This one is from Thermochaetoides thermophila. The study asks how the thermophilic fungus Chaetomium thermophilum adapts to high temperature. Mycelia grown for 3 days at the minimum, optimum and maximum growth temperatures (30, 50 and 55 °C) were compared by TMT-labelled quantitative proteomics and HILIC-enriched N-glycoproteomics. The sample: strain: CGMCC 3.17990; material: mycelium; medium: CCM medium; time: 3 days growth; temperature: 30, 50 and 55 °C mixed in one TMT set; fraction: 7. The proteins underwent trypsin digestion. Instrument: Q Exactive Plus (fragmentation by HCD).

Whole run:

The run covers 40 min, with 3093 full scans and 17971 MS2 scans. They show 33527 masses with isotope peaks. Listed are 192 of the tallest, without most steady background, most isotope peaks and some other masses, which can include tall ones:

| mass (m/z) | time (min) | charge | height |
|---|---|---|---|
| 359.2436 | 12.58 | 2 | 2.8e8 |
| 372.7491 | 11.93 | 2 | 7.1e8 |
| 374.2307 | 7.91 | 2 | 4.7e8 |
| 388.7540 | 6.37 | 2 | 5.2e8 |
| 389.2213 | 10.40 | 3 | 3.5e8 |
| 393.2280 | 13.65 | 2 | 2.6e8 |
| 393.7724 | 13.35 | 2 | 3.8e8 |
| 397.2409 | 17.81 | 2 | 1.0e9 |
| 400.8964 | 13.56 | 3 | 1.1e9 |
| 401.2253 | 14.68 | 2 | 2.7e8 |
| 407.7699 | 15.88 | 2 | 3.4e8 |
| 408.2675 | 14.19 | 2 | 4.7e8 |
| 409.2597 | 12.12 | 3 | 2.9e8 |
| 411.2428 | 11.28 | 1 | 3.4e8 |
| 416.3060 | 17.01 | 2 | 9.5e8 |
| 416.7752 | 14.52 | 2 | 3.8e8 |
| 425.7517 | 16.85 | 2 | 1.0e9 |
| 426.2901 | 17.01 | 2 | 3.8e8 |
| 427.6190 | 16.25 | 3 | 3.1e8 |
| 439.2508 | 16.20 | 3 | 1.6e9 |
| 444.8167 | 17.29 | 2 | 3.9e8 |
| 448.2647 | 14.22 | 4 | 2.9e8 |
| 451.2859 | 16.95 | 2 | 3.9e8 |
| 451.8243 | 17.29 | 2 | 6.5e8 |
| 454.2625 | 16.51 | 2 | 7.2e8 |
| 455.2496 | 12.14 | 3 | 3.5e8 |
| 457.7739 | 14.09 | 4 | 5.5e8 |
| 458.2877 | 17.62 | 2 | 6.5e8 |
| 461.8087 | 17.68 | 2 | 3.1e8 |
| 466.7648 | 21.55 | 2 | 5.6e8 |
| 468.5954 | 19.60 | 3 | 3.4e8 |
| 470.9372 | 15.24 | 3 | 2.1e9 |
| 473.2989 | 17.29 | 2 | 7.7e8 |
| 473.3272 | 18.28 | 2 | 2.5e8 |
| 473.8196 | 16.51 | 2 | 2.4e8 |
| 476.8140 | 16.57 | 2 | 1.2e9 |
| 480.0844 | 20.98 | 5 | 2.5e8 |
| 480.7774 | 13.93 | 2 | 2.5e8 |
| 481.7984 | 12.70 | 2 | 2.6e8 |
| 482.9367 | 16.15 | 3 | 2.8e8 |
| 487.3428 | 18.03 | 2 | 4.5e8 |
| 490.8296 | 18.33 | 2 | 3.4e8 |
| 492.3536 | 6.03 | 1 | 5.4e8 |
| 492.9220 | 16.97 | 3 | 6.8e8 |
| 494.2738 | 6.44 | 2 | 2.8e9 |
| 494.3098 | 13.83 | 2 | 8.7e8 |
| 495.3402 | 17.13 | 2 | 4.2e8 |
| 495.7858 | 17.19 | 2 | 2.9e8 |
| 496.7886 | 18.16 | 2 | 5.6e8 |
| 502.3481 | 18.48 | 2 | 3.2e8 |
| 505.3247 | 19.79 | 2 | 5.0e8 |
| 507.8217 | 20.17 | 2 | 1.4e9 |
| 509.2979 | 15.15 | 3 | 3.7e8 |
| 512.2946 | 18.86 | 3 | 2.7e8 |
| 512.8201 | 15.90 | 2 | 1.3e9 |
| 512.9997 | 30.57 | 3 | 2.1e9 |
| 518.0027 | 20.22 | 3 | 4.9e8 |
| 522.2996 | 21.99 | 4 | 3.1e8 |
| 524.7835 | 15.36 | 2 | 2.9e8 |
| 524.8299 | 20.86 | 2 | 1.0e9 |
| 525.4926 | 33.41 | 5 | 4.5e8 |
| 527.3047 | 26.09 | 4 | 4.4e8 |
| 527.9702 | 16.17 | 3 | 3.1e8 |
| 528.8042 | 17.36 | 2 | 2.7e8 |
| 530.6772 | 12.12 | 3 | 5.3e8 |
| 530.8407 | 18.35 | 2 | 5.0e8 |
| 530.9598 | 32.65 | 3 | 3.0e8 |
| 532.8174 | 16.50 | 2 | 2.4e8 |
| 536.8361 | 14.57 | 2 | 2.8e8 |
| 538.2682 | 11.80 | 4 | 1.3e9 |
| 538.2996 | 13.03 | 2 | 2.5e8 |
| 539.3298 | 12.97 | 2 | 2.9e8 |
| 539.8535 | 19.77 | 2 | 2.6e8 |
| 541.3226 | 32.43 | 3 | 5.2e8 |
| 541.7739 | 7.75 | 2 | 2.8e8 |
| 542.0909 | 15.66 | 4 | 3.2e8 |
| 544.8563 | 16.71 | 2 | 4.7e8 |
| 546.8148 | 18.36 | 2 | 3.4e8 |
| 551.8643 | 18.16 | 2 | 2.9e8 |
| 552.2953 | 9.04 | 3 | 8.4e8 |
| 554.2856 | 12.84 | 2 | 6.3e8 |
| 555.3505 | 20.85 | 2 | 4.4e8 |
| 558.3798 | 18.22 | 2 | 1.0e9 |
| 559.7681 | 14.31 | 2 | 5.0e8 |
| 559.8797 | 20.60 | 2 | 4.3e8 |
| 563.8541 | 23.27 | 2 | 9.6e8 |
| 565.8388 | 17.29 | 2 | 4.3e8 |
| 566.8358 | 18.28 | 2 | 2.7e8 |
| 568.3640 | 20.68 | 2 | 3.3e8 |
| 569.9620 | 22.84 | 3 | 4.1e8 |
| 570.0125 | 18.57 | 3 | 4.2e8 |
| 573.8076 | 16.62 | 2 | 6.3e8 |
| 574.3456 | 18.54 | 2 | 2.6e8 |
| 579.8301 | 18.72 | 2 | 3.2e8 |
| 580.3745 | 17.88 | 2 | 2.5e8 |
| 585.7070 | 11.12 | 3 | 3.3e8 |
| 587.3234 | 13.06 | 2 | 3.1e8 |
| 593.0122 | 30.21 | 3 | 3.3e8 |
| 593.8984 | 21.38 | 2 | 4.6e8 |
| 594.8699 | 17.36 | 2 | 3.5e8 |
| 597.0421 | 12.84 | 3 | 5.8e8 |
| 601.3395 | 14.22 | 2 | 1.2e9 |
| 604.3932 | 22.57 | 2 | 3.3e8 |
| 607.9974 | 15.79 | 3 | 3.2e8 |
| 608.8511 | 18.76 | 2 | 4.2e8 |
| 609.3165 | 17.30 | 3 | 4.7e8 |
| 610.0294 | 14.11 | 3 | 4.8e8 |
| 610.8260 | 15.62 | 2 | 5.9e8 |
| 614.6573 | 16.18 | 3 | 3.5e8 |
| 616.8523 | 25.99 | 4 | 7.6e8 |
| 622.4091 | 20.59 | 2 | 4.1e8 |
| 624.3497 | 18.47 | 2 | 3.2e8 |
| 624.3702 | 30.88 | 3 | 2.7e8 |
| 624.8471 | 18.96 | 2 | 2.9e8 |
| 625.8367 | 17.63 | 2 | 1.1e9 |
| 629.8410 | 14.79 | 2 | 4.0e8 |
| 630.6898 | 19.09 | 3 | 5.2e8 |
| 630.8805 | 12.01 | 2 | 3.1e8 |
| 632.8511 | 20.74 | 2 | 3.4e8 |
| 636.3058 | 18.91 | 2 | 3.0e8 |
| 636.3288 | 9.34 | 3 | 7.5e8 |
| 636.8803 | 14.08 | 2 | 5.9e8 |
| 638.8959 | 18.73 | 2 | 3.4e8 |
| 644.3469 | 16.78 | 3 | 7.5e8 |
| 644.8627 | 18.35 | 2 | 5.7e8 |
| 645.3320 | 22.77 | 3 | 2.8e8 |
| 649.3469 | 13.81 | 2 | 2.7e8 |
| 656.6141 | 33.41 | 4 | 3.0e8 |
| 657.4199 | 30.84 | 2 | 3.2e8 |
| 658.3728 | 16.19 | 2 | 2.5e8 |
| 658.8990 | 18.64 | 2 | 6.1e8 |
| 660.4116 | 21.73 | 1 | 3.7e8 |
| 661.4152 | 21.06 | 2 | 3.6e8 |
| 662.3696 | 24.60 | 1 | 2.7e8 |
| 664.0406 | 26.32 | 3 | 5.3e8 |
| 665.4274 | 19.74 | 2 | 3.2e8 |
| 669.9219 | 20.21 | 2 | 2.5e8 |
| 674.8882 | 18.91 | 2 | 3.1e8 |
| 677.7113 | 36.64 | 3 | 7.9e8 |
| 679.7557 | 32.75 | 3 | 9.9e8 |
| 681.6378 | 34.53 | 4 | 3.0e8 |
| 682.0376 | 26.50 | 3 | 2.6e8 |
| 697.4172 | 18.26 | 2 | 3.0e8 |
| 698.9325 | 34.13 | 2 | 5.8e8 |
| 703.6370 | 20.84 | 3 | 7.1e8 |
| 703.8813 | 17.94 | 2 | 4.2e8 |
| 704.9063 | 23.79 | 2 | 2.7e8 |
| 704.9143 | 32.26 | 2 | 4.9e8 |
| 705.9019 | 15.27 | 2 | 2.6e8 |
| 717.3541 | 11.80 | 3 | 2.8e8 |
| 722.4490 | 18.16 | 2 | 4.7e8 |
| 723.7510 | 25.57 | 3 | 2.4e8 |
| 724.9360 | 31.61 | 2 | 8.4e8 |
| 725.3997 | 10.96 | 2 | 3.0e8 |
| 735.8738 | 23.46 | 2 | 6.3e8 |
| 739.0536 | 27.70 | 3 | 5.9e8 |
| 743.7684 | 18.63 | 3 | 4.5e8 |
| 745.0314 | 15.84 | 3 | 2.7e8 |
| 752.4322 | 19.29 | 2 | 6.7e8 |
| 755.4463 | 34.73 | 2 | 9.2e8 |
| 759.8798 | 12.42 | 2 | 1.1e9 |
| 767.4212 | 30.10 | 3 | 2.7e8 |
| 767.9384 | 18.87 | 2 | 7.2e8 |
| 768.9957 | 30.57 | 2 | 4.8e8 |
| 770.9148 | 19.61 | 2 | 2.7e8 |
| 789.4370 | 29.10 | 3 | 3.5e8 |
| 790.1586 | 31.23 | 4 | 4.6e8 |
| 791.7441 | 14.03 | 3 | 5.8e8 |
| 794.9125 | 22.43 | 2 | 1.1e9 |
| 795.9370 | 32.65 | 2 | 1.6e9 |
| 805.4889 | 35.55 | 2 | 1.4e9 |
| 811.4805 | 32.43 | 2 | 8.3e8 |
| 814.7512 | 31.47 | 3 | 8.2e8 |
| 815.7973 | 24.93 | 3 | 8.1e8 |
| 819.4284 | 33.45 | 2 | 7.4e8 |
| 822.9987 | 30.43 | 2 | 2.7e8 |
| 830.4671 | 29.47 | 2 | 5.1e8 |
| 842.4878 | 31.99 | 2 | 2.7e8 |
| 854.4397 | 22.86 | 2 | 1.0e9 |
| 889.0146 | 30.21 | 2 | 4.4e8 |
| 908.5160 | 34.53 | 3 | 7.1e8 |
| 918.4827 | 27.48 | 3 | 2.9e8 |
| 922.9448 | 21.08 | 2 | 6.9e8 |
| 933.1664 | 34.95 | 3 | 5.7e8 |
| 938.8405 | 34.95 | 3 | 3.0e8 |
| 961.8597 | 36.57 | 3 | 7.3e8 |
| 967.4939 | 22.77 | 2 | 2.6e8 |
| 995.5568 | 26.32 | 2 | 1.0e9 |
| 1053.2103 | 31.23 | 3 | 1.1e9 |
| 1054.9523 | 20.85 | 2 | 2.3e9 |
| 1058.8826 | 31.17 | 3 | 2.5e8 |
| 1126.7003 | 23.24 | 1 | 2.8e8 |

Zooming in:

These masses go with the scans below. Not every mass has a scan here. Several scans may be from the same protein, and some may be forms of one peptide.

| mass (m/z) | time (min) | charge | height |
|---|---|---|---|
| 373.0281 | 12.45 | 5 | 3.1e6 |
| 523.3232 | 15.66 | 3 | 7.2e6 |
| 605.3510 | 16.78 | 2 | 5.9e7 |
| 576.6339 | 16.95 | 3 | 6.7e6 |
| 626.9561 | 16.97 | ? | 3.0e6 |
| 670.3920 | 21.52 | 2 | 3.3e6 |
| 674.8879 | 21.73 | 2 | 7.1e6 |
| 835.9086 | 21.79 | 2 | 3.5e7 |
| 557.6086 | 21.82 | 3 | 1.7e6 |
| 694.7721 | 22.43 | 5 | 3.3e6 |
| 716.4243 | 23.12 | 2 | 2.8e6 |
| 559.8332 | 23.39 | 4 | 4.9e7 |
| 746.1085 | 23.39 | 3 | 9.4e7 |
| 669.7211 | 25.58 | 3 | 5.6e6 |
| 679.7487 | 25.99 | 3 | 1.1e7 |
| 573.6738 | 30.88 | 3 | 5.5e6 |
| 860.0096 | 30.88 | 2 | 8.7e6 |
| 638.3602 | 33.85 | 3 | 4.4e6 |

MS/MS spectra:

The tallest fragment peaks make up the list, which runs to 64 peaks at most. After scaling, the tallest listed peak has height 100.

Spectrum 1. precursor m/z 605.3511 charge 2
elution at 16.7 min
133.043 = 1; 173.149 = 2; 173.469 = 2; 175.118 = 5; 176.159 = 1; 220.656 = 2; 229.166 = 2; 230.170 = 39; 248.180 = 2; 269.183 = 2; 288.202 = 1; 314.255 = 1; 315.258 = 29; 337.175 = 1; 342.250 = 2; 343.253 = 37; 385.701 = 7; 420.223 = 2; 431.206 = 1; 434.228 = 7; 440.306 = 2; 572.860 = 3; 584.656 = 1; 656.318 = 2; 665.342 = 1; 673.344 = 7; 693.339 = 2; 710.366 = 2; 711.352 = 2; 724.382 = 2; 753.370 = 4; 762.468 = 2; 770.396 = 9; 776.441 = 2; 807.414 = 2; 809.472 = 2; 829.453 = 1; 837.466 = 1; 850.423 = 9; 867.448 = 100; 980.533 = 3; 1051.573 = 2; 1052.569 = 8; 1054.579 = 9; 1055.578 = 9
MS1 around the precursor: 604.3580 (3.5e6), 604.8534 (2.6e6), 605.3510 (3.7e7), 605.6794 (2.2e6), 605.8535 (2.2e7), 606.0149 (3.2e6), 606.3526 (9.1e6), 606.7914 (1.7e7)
Candidate: [TMT6plex]-IPPPQC[Carbamidomethyl]LR
Assignment confidence: 0.99
Fragment ions:
133.043 → immonium C(cam)
175.118 → y1
230.170 → cleaved tag
288.202 → y2
315.258 → a1
337.175 → y5++
343.253 → b1
385.701 → y6++
420.223 → int(PPPQ)
431.206 → y3-NH3
434.228 → y7++
440.306 → b2
656.318 → y5-NH3
673.344 → y5
693.339 → int(PPPQC[Carbamidomethyl]L)
753.370 → y6-NH3
762.468 → b5
770.396 → y6
850.423 → y7-NH3
867.448 → y7

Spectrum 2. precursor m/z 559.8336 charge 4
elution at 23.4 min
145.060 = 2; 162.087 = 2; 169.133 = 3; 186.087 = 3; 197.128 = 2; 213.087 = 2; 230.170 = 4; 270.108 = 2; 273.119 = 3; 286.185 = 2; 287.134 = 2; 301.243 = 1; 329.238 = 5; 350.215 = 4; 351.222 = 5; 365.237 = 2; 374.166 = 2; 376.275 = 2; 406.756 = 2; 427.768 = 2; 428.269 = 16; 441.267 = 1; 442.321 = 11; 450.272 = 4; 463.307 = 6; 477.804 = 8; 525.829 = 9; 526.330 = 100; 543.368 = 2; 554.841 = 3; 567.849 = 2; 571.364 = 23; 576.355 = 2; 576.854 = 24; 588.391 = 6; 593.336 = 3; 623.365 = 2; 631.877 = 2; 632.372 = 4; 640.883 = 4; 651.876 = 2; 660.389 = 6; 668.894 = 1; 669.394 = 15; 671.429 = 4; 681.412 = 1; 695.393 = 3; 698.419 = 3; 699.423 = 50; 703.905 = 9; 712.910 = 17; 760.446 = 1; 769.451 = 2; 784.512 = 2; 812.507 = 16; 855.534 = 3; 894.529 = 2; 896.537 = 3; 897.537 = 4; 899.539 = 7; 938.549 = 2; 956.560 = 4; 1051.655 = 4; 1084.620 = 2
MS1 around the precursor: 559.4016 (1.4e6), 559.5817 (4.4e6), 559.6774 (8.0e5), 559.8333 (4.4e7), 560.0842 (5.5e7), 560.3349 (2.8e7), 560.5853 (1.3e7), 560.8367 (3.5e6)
Candidate: [TMT6plex]-VLEQLSGQTPVYSK[TMT6plex]AR as its M+2 isotope
Assignment confidence: 0.90
Fragment ions:
230.170 → cleaved tag
273.119 → int(SGQ)
287.134 → int(GQT)
301.243 → a1
329.238 → b1
374.166 → int(SGQT)
442.321 → b2
543.368 → a3
571.364 → b3
671.429 → a4
681.412 → b4-H2O
699.423 → b4
784.512 → a5
812.507 → b5
899.539 → b6
938.549 → b7-H2O
956.560 → b7
1084.620 → b8

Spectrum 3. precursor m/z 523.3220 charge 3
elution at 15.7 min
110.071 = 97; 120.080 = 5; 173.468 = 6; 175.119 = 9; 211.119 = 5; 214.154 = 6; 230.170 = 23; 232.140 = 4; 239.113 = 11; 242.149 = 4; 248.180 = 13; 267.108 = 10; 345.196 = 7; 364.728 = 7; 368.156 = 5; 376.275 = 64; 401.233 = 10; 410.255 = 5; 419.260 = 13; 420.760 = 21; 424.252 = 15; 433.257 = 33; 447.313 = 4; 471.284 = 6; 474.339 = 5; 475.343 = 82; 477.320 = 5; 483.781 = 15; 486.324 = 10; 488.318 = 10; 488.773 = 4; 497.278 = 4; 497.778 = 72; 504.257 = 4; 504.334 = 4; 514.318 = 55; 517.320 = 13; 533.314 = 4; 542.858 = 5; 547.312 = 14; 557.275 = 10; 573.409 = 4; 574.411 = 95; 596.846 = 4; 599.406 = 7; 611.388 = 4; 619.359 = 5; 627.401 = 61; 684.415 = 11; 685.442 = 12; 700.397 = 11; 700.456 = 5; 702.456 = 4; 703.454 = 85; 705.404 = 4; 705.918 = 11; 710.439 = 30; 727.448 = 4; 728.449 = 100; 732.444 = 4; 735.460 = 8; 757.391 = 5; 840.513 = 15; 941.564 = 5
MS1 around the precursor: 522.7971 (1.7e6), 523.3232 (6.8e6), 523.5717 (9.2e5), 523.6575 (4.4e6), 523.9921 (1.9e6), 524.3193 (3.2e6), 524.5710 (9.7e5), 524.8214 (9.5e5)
Candidate: [TMT6plex]-NGLITHEVVK[TMT6plex]
Assignment confidence: 0.99
Fragment ions:
110.071 → immonium H
211.119 → int(TH-CO)
230.170 → cleaved tag
239.113 → int(TH)
267.108 → int(HE)
368.156 → int(THE)
376.275 → y1
401.233 → b2
420.760 → y5++
424.252 → b6-H2O++
433.257 → b6++
471.284 → y6++
475.343 → y2
486.324 → a3
488.773 → b7-H2O++
497.778 → b7++
514.318 → b3
517.320 → precursor-H2O+++
547.312 → b8++
574.411 → y3
596.846 → b9++
599.406 → a4
627.401 → b4
685.442 → y4-H2O
700.456 → a5
703.454 → y4
710.439 → b5-H2O
728.449 → b5
840.513 → y5
941.564 → y6

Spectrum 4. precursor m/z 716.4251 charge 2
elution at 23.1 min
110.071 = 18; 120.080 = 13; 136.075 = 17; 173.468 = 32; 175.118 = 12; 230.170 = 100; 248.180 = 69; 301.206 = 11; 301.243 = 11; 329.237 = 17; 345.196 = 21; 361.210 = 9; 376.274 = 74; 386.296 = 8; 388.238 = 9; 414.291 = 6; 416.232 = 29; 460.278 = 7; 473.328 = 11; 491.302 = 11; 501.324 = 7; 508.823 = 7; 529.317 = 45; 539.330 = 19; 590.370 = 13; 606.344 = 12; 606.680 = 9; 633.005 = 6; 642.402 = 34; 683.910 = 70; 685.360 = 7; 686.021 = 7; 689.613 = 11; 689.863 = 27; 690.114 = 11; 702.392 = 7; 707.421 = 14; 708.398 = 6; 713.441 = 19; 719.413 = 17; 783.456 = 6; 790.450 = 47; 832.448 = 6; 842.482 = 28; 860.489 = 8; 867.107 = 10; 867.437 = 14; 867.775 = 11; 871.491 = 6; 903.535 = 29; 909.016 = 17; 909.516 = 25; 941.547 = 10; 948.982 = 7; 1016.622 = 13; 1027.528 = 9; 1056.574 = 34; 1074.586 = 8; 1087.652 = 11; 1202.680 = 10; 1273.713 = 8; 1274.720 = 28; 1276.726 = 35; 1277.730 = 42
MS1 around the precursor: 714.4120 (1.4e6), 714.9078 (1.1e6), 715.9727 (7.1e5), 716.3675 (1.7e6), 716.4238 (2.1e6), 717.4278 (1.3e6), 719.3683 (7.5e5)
Candidate: [TMT6plex]-DALIAEVDK[TMT6plex]
Assignment confidence: 0.99
Fragment ions:
230.170 → cleaved tag
345.196 → b1
376.274 → y1
388.238 → a2
416.232 → b2
491.302 → y2
501.324 → a3
529.317 → b3
590.370 → y3
642.402 → b4
702.392 → y4-NH3
707.421 → precursor-H2O++
713.441 → b5
719.413 → y4
790.450 → y5
842.482 → b6
903.535 → y6
941.547 → b7
1016.622 → y7
1056.574 → b8
1087.652 → y8

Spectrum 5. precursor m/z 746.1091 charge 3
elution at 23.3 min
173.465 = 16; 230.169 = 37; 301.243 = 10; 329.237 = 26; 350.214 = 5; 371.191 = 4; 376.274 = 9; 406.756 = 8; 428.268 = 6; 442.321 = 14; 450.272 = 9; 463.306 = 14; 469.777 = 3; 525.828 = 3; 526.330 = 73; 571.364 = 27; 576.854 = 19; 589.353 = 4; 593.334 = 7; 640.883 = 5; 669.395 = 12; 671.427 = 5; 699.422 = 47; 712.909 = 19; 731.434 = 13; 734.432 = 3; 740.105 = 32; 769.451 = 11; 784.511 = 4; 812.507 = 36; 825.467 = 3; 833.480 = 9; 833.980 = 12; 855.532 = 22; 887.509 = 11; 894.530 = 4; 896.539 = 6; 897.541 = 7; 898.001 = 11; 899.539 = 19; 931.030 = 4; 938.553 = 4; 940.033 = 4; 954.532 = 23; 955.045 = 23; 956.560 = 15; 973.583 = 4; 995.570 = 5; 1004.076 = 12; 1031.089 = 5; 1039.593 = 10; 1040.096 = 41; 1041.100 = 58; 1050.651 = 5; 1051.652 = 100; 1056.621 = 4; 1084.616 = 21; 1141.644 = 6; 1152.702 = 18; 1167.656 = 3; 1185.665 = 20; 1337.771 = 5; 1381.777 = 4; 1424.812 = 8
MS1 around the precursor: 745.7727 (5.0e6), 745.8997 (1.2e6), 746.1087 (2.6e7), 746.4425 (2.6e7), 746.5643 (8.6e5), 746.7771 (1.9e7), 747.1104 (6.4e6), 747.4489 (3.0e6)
Candidate: [TMT6plex]-VLEQLSGQTPVYSK[TMT6plex]AR as its M+2 isotope
Assignment confidence: 0.90
Fragment ions:
230.169 → cleaved tag
301.243 → a1
329.237 → b1
371.191 → int(LEQ)
442.321 → b2
571.364 → b3
671.427 → a4
699.422 → b4
784.511 → a5
812.507 → b5
899.539 → b6
938.553 → b7-H2O
956.560 → b7
1056.621 → a8
1084.616 → b8
1167.656 → b9-H2O
1185.665 → b9
1381.777 → b11

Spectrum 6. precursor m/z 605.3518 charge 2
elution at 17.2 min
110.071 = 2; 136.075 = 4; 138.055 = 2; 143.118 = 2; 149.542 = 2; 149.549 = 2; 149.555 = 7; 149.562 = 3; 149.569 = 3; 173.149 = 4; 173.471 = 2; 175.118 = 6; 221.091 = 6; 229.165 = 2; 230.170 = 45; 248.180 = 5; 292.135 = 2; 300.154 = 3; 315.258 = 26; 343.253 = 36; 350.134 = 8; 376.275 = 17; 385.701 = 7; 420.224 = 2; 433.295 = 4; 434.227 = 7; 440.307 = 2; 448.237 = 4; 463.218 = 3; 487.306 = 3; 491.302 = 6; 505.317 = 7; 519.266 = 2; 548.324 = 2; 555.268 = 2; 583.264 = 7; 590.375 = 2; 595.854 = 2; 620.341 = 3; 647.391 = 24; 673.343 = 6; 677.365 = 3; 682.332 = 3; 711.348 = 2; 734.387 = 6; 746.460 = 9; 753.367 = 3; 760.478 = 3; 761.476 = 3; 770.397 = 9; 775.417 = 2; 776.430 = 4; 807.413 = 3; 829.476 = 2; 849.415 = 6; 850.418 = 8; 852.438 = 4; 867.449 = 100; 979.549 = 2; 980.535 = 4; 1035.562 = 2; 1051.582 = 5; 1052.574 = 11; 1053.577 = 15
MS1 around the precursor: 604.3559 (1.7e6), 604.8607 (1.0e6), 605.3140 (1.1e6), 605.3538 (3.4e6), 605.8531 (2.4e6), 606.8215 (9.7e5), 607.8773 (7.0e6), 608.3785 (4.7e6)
Same precursor as scan 1. Recurring here: that scan's b1, b2, y1, y5, y6, y6++, y7 and y7++.
Candidate: [TMT6plex]-IPPPQC[Carbamidomethyl]LR
Assignment confidence: 0.90
Fragment ions:
175.118 → y1
230.170 → cleaved tag
315.258 → a1
343.253 → b1
385.701 → y6++
420.224 → int(PPPQ)
434.227 → y7++
440.307 → b2
448.237 → y3
673.343 → y5
753.367 → y6-NH3
770.397 → y6
850.418 → y7-NH3
867.449 → y7

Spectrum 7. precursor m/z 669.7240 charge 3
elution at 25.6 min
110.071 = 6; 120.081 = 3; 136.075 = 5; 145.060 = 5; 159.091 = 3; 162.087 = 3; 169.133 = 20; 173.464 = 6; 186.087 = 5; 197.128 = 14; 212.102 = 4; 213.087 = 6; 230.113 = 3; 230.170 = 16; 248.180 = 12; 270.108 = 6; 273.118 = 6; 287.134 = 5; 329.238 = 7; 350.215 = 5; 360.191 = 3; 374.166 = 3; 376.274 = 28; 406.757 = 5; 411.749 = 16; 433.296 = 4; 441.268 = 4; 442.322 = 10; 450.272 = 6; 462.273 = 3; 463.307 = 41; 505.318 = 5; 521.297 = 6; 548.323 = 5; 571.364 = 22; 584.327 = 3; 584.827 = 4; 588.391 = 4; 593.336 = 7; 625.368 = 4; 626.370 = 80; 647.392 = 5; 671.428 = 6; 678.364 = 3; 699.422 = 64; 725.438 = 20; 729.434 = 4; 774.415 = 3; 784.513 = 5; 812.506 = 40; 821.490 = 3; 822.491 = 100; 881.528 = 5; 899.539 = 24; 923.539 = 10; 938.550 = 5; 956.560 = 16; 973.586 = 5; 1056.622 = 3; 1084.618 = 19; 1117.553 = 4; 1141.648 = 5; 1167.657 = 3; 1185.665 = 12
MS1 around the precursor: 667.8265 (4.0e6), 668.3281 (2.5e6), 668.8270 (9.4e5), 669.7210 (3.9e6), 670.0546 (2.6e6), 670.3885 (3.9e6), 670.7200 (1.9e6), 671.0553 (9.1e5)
Candidate: [TMT6plex]-VLEQLSGQTPVYSK[TMT6plex]
Assignment confidence: 0.99
Fragment ions:
136.075 → immonium Y
145.060 → int(SG)
169.133 → int(PV-CO)
186.087 → int(GQ)
197.128 → int(PV)
212.102 → int(QT-H2O)
230.113 → int(QT)
230.170 → cleaved tag
273.118 → int(SGQ)
287.134 → int(GQT)
329.238 → b1
360.191 → int(PVY)
374.166 → int(SGQT)
376.274 → y1
411.749 → y5++
442.322 → b2
462.273 → y6++
463.307 → y2
571.364 → b3
626.370 → y3
671.428 → a4
699.422 → b4
725.438 → y4
774.415 → y12-H2O++
784.513 → a5
812.506 → b5
822.491 → y5
881.528 → b6-H2O
899.539 → b6
923.539 → y6
938.550 → b7-H2O
956.560 → b7
1056.622 → a8
1084.618 → b8
1167.657 → b9-H2O
1185.665 → b9

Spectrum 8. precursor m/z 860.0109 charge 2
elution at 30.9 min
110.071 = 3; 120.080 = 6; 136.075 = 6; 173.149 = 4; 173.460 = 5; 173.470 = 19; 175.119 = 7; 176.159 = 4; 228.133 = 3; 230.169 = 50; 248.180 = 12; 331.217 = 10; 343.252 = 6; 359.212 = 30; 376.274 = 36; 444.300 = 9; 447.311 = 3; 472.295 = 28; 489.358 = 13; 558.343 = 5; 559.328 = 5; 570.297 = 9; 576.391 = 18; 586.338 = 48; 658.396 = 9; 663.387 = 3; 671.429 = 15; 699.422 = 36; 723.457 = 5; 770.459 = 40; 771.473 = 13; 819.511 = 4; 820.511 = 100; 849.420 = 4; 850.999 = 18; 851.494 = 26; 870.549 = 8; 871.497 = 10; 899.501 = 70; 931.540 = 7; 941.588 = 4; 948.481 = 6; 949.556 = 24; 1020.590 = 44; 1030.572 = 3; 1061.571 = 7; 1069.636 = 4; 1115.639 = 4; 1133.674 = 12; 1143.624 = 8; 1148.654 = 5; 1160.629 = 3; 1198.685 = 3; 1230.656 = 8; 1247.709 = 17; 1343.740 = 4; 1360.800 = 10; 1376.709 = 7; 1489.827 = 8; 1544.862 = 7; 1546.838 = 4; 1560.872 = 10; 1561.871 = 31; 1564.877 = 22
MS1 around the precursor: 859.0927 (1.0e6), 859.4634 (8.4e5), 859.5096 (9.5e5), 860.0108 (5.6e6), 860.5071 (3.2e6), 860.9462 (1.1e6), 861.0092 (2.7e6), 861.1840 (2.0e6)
Candidate: [TMT6plex]-ELNIAEPFSLK[TMT6plex]
Assignment confidence: 0.90
Fragment ions:
120.080 → immonium F
228.133 → int(LN)
230.169 → cleaved tag
331.217 → a1
359.212 → b1
376.274 → y1
444.300 → a2
472.295 → b2
489.358 → y2
558.343 → a3
576.391 → y3
586.338 → b3
671.429 → a4
699.422 → b4
723.457 → y4
770.459 → b5
820.511 → y5
850.999 → precursor-H2O++
851.494 → precursor-NH3++
899.501 → b6
931.540 → y6-H2O
949.556 → y6
1020.590 → y7
1133.674 → y8
1143.624 → b8
1230.656 → b9
1247.709 → y9
1343.740 → b10
1360.800 → y10
Further peaks fit a co-eluting peptide: [TMT6plex]-LESVIVAQEQAFR [z=2] - y1 175.119, b3 559.328, b4 658.396, y7 849.420, b6 870.549, b7 941.588, y8 948.481, y9 1061.571, b8 1069.636, b9 1198.685, y12 1376.709

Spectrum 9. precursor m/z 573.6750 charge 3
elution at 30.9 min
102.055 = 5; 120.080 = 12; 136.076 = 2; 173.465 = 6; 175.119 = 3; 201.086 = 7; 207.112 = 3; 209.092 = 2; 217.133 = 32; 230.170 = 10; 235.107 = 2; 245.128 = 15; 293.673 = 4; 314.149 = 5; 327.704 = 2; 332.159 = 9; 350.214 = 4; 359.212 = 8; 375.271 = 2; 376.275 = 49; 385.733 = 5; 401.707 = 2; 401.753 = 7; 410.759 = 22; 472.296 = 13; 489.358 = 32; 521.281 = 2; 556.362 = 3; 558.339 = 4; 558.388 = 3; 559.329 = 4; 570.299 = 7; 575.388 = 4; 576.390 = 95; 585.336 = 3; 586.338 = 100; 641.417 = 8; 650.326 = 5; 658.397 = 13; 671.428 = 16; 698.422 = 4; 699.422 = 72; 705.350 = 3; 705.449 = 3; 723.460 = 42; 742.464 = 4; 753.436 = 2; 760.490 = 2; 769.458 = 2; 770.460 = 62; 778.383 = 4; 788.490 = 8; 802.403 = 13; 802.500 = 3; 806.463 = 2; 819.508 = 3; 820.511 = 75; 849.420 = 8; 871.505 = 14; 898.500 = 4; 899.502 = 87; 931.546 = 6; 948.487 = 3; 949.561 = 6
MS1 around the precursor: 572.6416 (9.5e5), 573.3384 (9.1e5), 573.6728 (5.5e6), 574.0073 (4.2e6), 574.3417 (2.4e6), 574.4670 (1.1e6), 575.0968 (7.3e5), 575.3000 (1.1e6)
Same neutral mass as scan 8, at another charge and at about the same time. Recurring here: that scan's b5, b6, y1, y2, y3, y4, y5 and y6.
Candidate: [TMT6plex]-ELNIAEPFSLK[TMT6plex]
Assignment confidence: 0.99
Fragment ions:
102.055 → immonium E
120.080 → immonium F
201.086 → int(AE)
207.112 → int(FS-CO)
217.133 → int(PF-CO)
230.170 → cleaved tag
235.107 → int(FS)
245.128 → int(PF)
314.149 → int(PFS-H2O)
332.159 → int(PFS)
359.212 → b1
376.275 → y1
401.753 → y5-H2O++
410.759 → y5++
472.296 → b2
489.358 → y2
558.339 → a3
576.390 → y3
586.338 → b3
671.428 → a4
699.422 → b4
705.449 → y4-H2O
723.460 → y4
742.464 → a5
753.436 → b5-NH3
770.460 → b5
802.500 → y5-H2O
820.511 → y5
871.505 → a6
899.502 → b6
931.546 → y6-H2O
949.561 → y6
Further peaks fit a co-eluting peptide: [TMT6plex]-LESVIVAQEQAFR [z=3] - y1 175.119, y4 521.281, b3 559.329, y5 650.326, b4 658.397, y6 778.383, y7 849.420, y8 948.487

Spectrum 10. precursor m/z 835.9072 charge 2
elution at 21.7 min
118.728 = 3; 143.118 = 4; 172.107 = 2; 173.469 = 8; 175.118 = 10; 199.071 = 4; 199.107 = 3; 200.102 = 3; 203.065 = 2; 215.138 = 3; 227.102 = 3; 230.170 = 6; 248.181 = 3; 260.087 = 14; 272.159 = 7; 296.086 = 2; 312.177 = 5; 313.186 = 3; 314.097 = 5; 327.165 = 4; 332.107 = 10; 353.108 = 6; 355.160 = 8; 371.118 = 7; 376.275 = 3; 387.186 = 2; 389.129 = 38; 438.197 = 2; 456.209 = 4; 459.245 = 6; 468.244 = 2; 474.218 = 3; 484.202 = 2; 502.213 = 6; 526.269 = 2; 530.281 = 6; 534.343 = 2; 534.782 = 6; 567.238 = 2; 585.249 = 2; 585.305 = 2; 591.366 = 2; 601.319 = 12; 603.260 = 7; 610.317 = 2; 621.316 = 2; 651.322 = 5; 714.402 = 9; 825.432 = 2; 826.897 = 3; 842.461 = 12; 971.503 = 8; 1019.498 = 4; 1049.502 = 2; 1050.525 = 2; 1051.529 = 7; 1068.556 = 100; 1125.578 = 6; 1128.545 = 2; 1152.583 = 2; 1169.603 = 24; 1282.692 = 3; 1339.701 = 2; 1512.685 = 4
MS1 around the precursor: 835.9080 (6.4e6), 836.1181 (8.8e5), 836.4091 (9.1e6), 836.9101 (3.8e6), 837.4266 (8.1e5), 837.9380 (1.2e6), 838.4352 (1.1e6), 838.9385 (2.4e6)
Candidate: [Acetyl]-SSDGLTPEQLAAFHR
Assignment confidence: 0.99
Fragment ions:
175.118 → y1
199.071 → b2-H2O
199.107 → int(TP)
203.065 → int(SD)
215.138 → int(LT)
227.102 → int(PE)
260.087 → int(SDG)
272.159 → int(GLT)
312.177 → y2
313.186 → int(QLA)
314.097 → b3-H2O
332.107 → b3
355.160 → int(PEQ)
371.118 → b4-H2O
387.186 → int(DGLT)
389.129 → b4
456.209 → int(TPEQ)
459.245 → y3
468.244 → int(PEQL)
474.218 → a5
484.202 → b5-H2O
502.213 → b5
526.269 → y9-NH3++
530.281 → y4
534.782 → y9++
585.249 → b6-H2O
585.305 → y10++
601.319 → y5
603.260 → b6
610.317 → int(PEQLAA)
714.402 → y6
825.432 → y7-NH3
826.897 → precursor-H2O++
842.461 → y7
971.503 → y8
1051.529 → y9-NH3
1068.556 → y9
1152.583 → y10-NH3
1169.603 → y10
1282.692 → y11
1339.701 → y12

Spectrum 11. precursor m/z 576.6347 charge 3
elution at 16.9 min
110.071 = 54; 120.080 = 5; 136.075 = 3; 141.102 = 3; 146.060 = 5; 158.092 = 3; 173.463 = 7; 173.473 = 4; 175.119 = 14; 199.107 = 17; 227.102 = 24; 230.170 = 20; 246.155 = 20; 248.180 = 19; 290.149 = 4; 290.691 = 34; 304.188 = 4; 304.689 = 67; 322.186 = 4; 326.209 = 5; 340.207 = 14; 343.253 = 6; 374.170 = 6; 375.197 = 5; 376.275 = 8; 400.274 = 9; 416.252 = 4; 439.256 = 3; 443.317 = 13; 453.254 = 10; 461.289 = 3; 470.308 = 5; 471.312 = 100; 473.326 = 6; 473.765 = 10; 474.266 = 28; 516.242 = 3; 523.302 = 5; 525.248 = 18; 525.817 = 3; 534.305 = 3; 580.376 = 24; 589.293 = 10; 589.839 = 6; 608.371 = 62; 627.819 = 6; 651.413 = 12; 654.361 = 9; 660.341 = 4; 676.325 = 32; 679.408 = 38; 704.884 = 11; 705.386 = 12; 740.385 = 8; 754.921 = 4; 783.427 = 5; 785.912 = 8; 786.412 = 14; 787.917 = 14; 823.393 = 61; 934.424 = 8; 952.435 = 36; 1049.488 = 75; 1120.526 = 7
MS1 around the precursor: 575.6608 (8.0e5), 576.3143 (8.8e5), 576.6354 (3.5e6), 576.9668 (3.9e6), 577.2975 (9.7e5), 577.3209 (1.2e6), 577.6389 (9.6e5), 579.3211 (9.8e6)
Candidate: [TMT6plex]-IGAHAPEFSDVEAR
Assignment confidence: 0.99
Fragment ions:
110.071 → immonium H
120.080 → immonium F
158.092 → y1-NH3
175.119 → y1
199.107 → int(PE-CO)
227.102 → int(PE)
230.170 → cleaved tag
246.155 → y2
304.689 → b4++
340.207 → b5++
343.253 → b1
374.170 → int(PEF)
375.197 → y3
400.274 → b2
443.317 → a3
453.254 → b7++
471.312 → b3
474.266 → y4
516.242 → y9-H2O++
525.248 → y9++
580.376 → a4
589.293 → y5
608.371 → b4
627.819 → b10++
651.413 → a5
676.325 → y6
679.408 → b5
823.393 → y7
934.424 → y8-H2O
952.435 → y8
1049.488 → y9
1120.526 → y10

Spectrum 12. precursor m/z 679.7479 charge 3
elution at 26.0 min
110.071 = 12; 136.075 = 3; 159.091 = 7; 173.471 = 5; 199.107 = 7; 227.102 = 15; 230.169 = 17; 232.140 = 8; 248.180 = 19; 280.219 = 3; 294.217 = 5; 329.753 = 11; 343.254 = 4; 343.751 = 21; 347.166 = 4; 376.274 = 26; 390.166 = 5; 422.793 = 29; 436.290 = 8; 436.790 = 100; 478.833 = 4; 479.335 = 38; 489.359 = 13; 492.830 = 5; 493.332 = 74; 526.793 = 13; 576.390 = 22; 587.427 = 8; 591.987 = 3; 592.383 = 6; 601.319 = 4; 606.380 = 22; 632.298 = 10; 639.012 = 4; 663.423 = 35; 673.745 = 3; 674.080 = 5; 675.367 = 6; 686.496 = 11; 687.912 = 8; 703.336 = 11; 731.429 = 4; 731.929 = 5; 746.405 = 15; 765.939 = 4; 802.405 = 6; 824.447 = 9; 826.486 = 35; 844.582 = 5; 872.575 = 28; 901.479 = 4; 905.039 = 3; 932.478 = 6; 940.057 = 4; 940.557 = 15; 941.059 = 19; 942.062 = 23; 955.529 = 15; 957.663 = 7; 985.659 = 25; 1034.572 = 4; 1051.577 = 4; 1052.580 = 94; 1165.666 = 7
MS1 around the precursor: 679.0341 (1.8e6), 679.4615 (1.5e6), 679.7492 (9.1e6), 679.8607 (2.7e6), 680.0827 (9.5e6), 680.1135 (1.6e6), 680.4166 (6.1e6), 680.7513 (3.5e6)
Candidate: [TMT6plex]-K[TMT6plex]VWIPEYSSLK[TMT6plex]
Assignment confidence: 0.99
Fragment ions:
136.075 → immonium Y
159.091 → immonium W
199.107 → int(PE-CO)
227.102 → int(PE)
230.169 → cleaved tag
294.217 → b1++
343.751 → b2++
376.274 → y1
390.166 → int(PEY)
436.790 → b3++
489.359 → y2
493.332 → b4++
526.793 → y7++
576.390 → y3
587.427 → b1
606.380 → b6++
663.423 → y4
673.745 → precursor-H2O+++
674.080 → precursor-H2O+++ isotope
686.496 → b2
687.912 → b7++
731.429 → b8++
731.929 → b8++ isotope
765.939 → b9-H2O++
826.486 → y5
844.582 → a3
872.575 → b3
955.529 → y6
957.663 → a4
985.659 → b4
1034.572 → y7-H2O
1052.580 → y7
1165.666 → y8

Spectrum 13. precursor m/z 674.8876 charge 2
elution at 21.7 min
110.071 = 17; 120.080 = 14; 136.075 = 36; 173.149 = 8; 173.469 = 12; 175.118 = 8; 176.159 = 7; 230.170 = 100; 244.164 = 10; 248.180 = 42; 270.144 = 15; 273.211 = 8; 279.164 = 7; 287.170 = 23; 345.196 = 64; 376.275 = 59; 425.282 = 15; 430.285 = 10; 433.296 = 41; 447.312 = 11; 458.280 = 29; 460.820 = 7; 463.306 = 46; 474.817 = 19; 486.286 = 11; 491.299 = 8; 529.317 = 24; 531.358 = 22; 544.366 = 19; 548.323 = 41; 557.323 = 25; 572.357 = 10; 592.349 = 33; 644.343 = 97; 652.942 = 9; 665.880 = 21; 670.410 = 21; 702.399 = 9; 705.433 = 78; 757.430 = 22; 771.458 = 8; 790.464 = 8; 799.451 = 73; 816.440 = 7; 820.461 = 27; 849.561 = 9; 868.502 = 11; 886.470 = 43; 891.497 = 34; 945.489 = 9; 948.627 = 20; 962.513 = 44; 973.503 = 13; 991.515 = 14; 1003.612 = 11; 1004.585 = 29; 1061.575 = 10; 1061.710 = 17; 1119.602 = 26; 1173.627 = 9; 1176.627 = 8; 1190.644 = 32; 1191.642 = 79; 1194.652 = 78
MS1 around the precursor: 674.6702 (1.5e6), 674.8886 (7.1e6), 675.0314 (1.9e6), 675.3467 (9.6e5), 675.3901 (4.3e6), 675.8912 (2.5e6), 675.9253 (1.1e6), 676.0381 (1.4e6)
Candidate: [TMT6plex]-DLADLESK[TMT6plex]
Assignment confidence: 0.99
Fragment ions:
230.170 → cleaved tag
345.196 → b1
376.275 → y1
430.285 → a2
458.280 → b2
463.306 → y2
529.317 → b3
592.349 → y3
644.343 → b4
665.880 → precursor-H2O++
705.433 → y4
757.430 → b5
820.461 → y5
886.470 → b6
891.497 → y6
973.503 → b7
1004.585 → y7

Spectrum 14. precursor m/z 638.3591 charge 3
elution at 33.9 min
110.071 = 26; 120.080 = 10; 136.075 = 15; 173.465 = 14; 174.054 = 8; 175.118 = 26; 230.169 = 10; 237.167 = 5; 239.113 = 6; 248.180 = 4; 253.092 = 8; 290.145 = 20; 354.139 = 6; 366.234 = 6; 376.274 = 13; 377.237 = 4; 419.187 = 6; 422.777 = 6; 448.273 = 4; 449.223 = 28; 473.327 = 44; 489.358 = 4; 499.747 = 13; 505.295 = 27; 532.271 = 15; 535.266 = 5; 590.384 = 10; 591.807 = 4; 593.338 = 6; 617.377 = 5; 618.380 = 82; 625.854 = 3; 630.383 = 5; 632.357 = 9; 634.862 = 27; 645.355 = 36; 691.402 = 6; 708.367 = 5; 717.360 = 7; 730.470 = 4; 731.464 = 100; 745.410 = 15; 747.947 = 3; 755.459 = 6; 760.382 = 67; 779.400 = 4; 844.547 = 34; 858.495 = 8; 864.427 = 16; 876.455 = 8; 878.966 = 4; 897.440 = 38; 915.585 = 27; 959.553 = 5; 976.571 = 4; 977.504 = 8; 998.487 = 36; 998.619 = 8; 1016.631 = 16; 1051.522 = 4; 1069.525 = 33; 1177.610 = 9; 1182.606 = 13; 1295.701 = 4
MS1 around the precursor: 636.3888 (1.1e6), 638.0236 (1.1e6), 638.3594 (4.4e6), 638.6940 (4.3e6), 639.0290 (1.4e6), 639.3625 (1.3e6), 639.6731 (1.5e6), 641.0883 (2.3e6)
Candidate: [TMT6plex]-FAGILLATHDILEDR
Assignment confidence: 0.99
Fragment ions:
110.071 → immonium H
120.080 → immonium F
175.118 → y1
230.169 → cleaved tag
239.113 → int(TH)
253.092 → int(HD)
290.145 → y2
354.139 → int(THD)
377.237 → b1
419.187 → y3
448.273 → b2
449.223 → y7++
499.747 → y8++
505.295 → b3
532.271 → y4
535.266 → y9++
590.384 → a4
591.807 → y10++
618.380 → b4
625.854 → b10-H2O++
632.357 → precursor-H2O+++
634.862 → b10++
645.355 → y5
691.402 → b11++
731.464 → b5
747.947 → b12++
760.382 → y6
844.547 → b6
897.440 → y7
915.585 → b7
998.487 → y8
998.619 → b8-H2O
1016.631 → b8
1051.522 → y9-H2O
1069.525 → y9
1182.606 → y10
1295.701 → y11

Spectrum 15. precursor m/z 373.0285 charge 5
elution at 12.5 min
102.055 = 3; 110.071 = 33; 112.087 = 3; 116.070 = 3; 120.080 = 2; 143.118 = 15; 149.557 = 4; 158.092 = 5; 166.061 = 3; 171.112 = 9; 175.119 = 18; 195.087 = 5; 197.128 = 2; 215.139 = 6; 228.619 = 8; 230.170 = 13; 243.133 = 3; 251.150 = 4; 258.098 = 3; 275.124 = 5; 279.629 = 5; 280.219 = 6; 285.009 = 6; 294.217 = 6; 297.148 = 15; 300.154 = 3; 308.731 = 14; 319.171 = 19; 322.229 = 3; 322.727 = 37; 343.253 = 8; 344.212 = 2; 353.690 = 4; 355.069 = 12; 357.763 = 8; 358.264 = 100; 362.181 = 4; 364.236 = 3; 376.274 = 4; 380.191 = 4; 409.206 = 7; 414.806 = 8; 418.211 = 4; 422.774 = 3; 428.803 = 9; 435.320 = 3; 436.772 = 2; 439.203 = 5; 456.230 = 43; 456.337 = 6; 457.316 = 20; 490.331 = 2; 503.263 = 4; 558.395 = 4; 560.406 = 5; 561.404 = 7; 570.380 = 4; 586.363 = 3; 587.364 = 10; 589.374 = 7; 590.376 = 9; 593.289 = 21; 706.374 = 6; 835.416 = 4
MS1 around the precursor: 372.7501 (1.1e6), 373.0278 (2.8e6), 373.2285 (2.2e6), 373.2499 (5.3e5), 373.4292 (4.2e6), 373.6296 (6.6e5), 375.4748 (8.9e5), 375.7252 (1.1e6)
Candidate: [TMT6plex]-K[TMT6plex]GVIGLEIHHGSR
Assignment confidence: 0.99
Fragment ions:
102.055 → immonium E
110.071 → immonium H
112.087 → immonium R-NH3
143.118 → int(IG-CO)
158.092 → y1-NH3
171.112 → int(IG)
175.119 → y1
195.087 → int(HG)
215.139 → int(LE-CO)
228.619 → y4++
230.170 → cleaved tag
243.133 → int(LE)
251.150 → int(IH)
275.124 → int(HH)
294.217 → b1++
297.148 → y5++
300.154 → int(GLE)
319.171 → y3
322.727 → b2++
353.690 → y6++
362.181 → int(EIH-H2O)
380.191 → int(EIH)
409.206 → y7-H2O++
418.211 → y7++
428.803 → b4++
439.203 → y4-NH3
456.230 → y4
457.316 → b5++
503.263 → y9++
593.289 → y5
706.374 → y6
835.416 → y7

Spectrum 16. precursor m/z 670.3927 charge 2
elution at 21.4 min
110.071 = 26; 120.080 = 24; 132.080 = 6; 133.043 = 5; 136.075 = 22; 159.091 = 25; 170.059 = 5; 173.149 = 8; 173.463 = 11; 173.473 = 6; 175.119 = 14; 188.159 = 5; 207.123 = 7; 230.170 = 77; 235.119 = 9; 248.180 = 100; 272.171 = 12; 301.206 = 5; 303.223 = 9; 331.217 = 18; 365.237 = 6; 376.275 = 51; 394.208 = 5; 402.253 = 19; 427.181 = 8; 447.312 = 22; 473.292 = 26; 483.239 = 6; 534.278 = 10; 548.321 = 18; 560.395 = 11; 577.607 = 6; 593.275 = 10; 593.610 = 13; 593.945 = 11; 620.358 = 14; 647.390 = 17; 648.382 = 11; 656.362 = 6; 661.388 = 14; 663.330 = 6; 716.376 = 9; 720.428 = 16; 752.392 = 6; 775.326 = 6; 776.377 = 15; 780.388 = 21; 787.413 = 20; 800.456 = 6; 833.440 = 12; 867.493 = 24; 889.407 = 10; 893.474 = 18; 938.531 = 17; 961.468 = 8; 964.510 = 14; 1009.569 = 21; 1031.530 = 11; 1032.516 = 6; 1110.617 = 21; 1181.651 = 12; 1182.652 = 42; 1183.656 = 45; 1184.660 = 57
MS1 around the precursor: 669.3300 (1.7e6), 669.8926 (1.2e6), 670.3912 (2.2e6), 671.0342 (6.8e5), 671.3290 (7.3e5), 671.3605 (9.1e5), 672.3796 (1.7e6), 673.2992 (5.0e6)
Candidate: [TMT6plex]-TAAFC[Carbamidomethyl]IAK[TMT6plex]
Assignment confidence: 0.99
Fragment ions:
120.080 → immonium F
133.043 → immonium C(cam)
230.170 → cleaved tag
303.223 → a1
331.217 → b1
376.275 → y1
402.253 → b2
447.312 → y2
473.292 → b3
560.395 → y3
620.358 → b4
661.388 → precursor-H2O++
720.428 → y4
752.392 → a5
780.388 → b5
867.493 → y5
893.474 → b6
938.531 → y6
964.510 → b7
1009.569 → y7

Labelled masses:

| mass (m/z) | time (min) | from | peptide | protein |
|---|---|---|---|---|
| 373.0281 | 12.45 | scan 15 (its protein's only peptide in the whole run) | [TMT6plex]-K[TMT6plex]GVIGLEIHHGSR | 60S ribosomal protein l9-like protein (G0S0E5) (rests on one peptide) |
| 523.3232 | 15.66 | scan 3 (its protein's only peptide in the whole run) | [TMT6plex]-NGLITHEVVK[TMT6plex] | Uncharacterized protein (G0SBB5) (rests on one peptide) |
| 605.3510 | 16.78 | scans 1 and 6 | [TMT6plex]-IPPPQC[Carbamidomethyl]LR | Initiation factor 2 beta-like protein (G0SDC3) |
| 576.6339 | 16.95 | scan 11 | [TMT6plex]-IGAHAPEFSDVEAR | NIC96 |
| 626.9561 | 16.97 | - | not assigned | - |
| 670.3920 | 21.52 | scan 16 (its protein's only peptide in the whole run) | [TMT6plex]-TAAFC[Carbamidomethyl]IAK[TMT6plex] | AP complex subunit beta (G0S4A6) (rests on one peptide) |
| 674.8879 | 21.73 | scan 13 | [TMT6plex]-DLADLESK[TMT6plex] | NIC96 |
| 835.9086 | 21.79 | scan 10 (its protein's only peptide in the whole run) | [Acetyl]-SSDGLTPEQLAAFHR | Uncharacterized protein (G0SE38) (rests on one peptide) |
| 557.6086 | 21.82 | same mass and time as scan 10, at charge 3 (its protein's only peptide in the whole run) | [Acetyl]-SSDGLTPEQLAAFHR | Uncharacterized protein (G0SE38) (rests on one peptide) |
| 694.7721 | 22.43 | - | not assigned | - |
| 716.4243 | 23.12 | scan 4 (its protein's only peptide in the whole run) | [TMT6plex]-DALIAEVDK[TMT6plex] | Large ribosomal subunit protein bL28m (G0RYU6) (rests on one peptide) |
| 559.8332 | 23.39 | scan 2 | [TMT6plex]-VLEQLSGQTPVYSK[TMT6plex]AR as its M+2 isotope | HT_0072970 |
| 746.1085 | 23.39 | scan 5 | [TMT6plex]-VLEQLSGQTPVYSK[TMT6plex]AR as its M+2 isotope | HT_0072970 |
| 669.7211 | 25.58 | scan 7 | [TMT6plex]-VLEQLSGQTPVYSK[TMT6plex] | HT_0072970 |
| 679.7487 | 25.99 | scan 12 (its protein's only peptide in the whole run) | [TMT6plex]-K[TMT6plex]VWIPEYSSLK[TMT6plex] | NADH-ubiquinone oxidoreductase chain 2 (G1DJ98) (rests on one peptide) |
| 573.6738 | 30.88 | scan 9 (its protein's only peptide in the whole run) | [TMT6plex]-ELNIAEPFSLK[TMT6plex] | Uncharacterized protein (G0SA25) (rests on one peptide) |
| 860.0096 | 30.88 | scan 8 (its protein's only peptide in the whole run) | [TMT6plex]-ELNIAEPFSLK[TMT6plex] | Uncharacterized protein (G0SA25) (rests on one peptide) |
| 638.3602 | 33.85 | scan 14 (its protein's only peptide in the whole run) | [TMT6plex]-FAGILLATHDILEDR | glucan endo-1,3-beta-D-glucosidase (G0SAG7) (rests on one peptide) |

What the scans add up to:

- Scans 2, 5 and 7: 2 peptides of Large ribosomal subunit protein uL5 (HT_0072970, G0SHQ2, Chaetomium thermophilum). These scans cover residues 37-52 of its 173 residues.
- Scans 11 and 13: 2 peptides of Nucleoporin NIC96 (NIC96, G0S024, Chaetomium thermophilum). These scans cover residues 366-379 and 424-431 of its 1112 residues.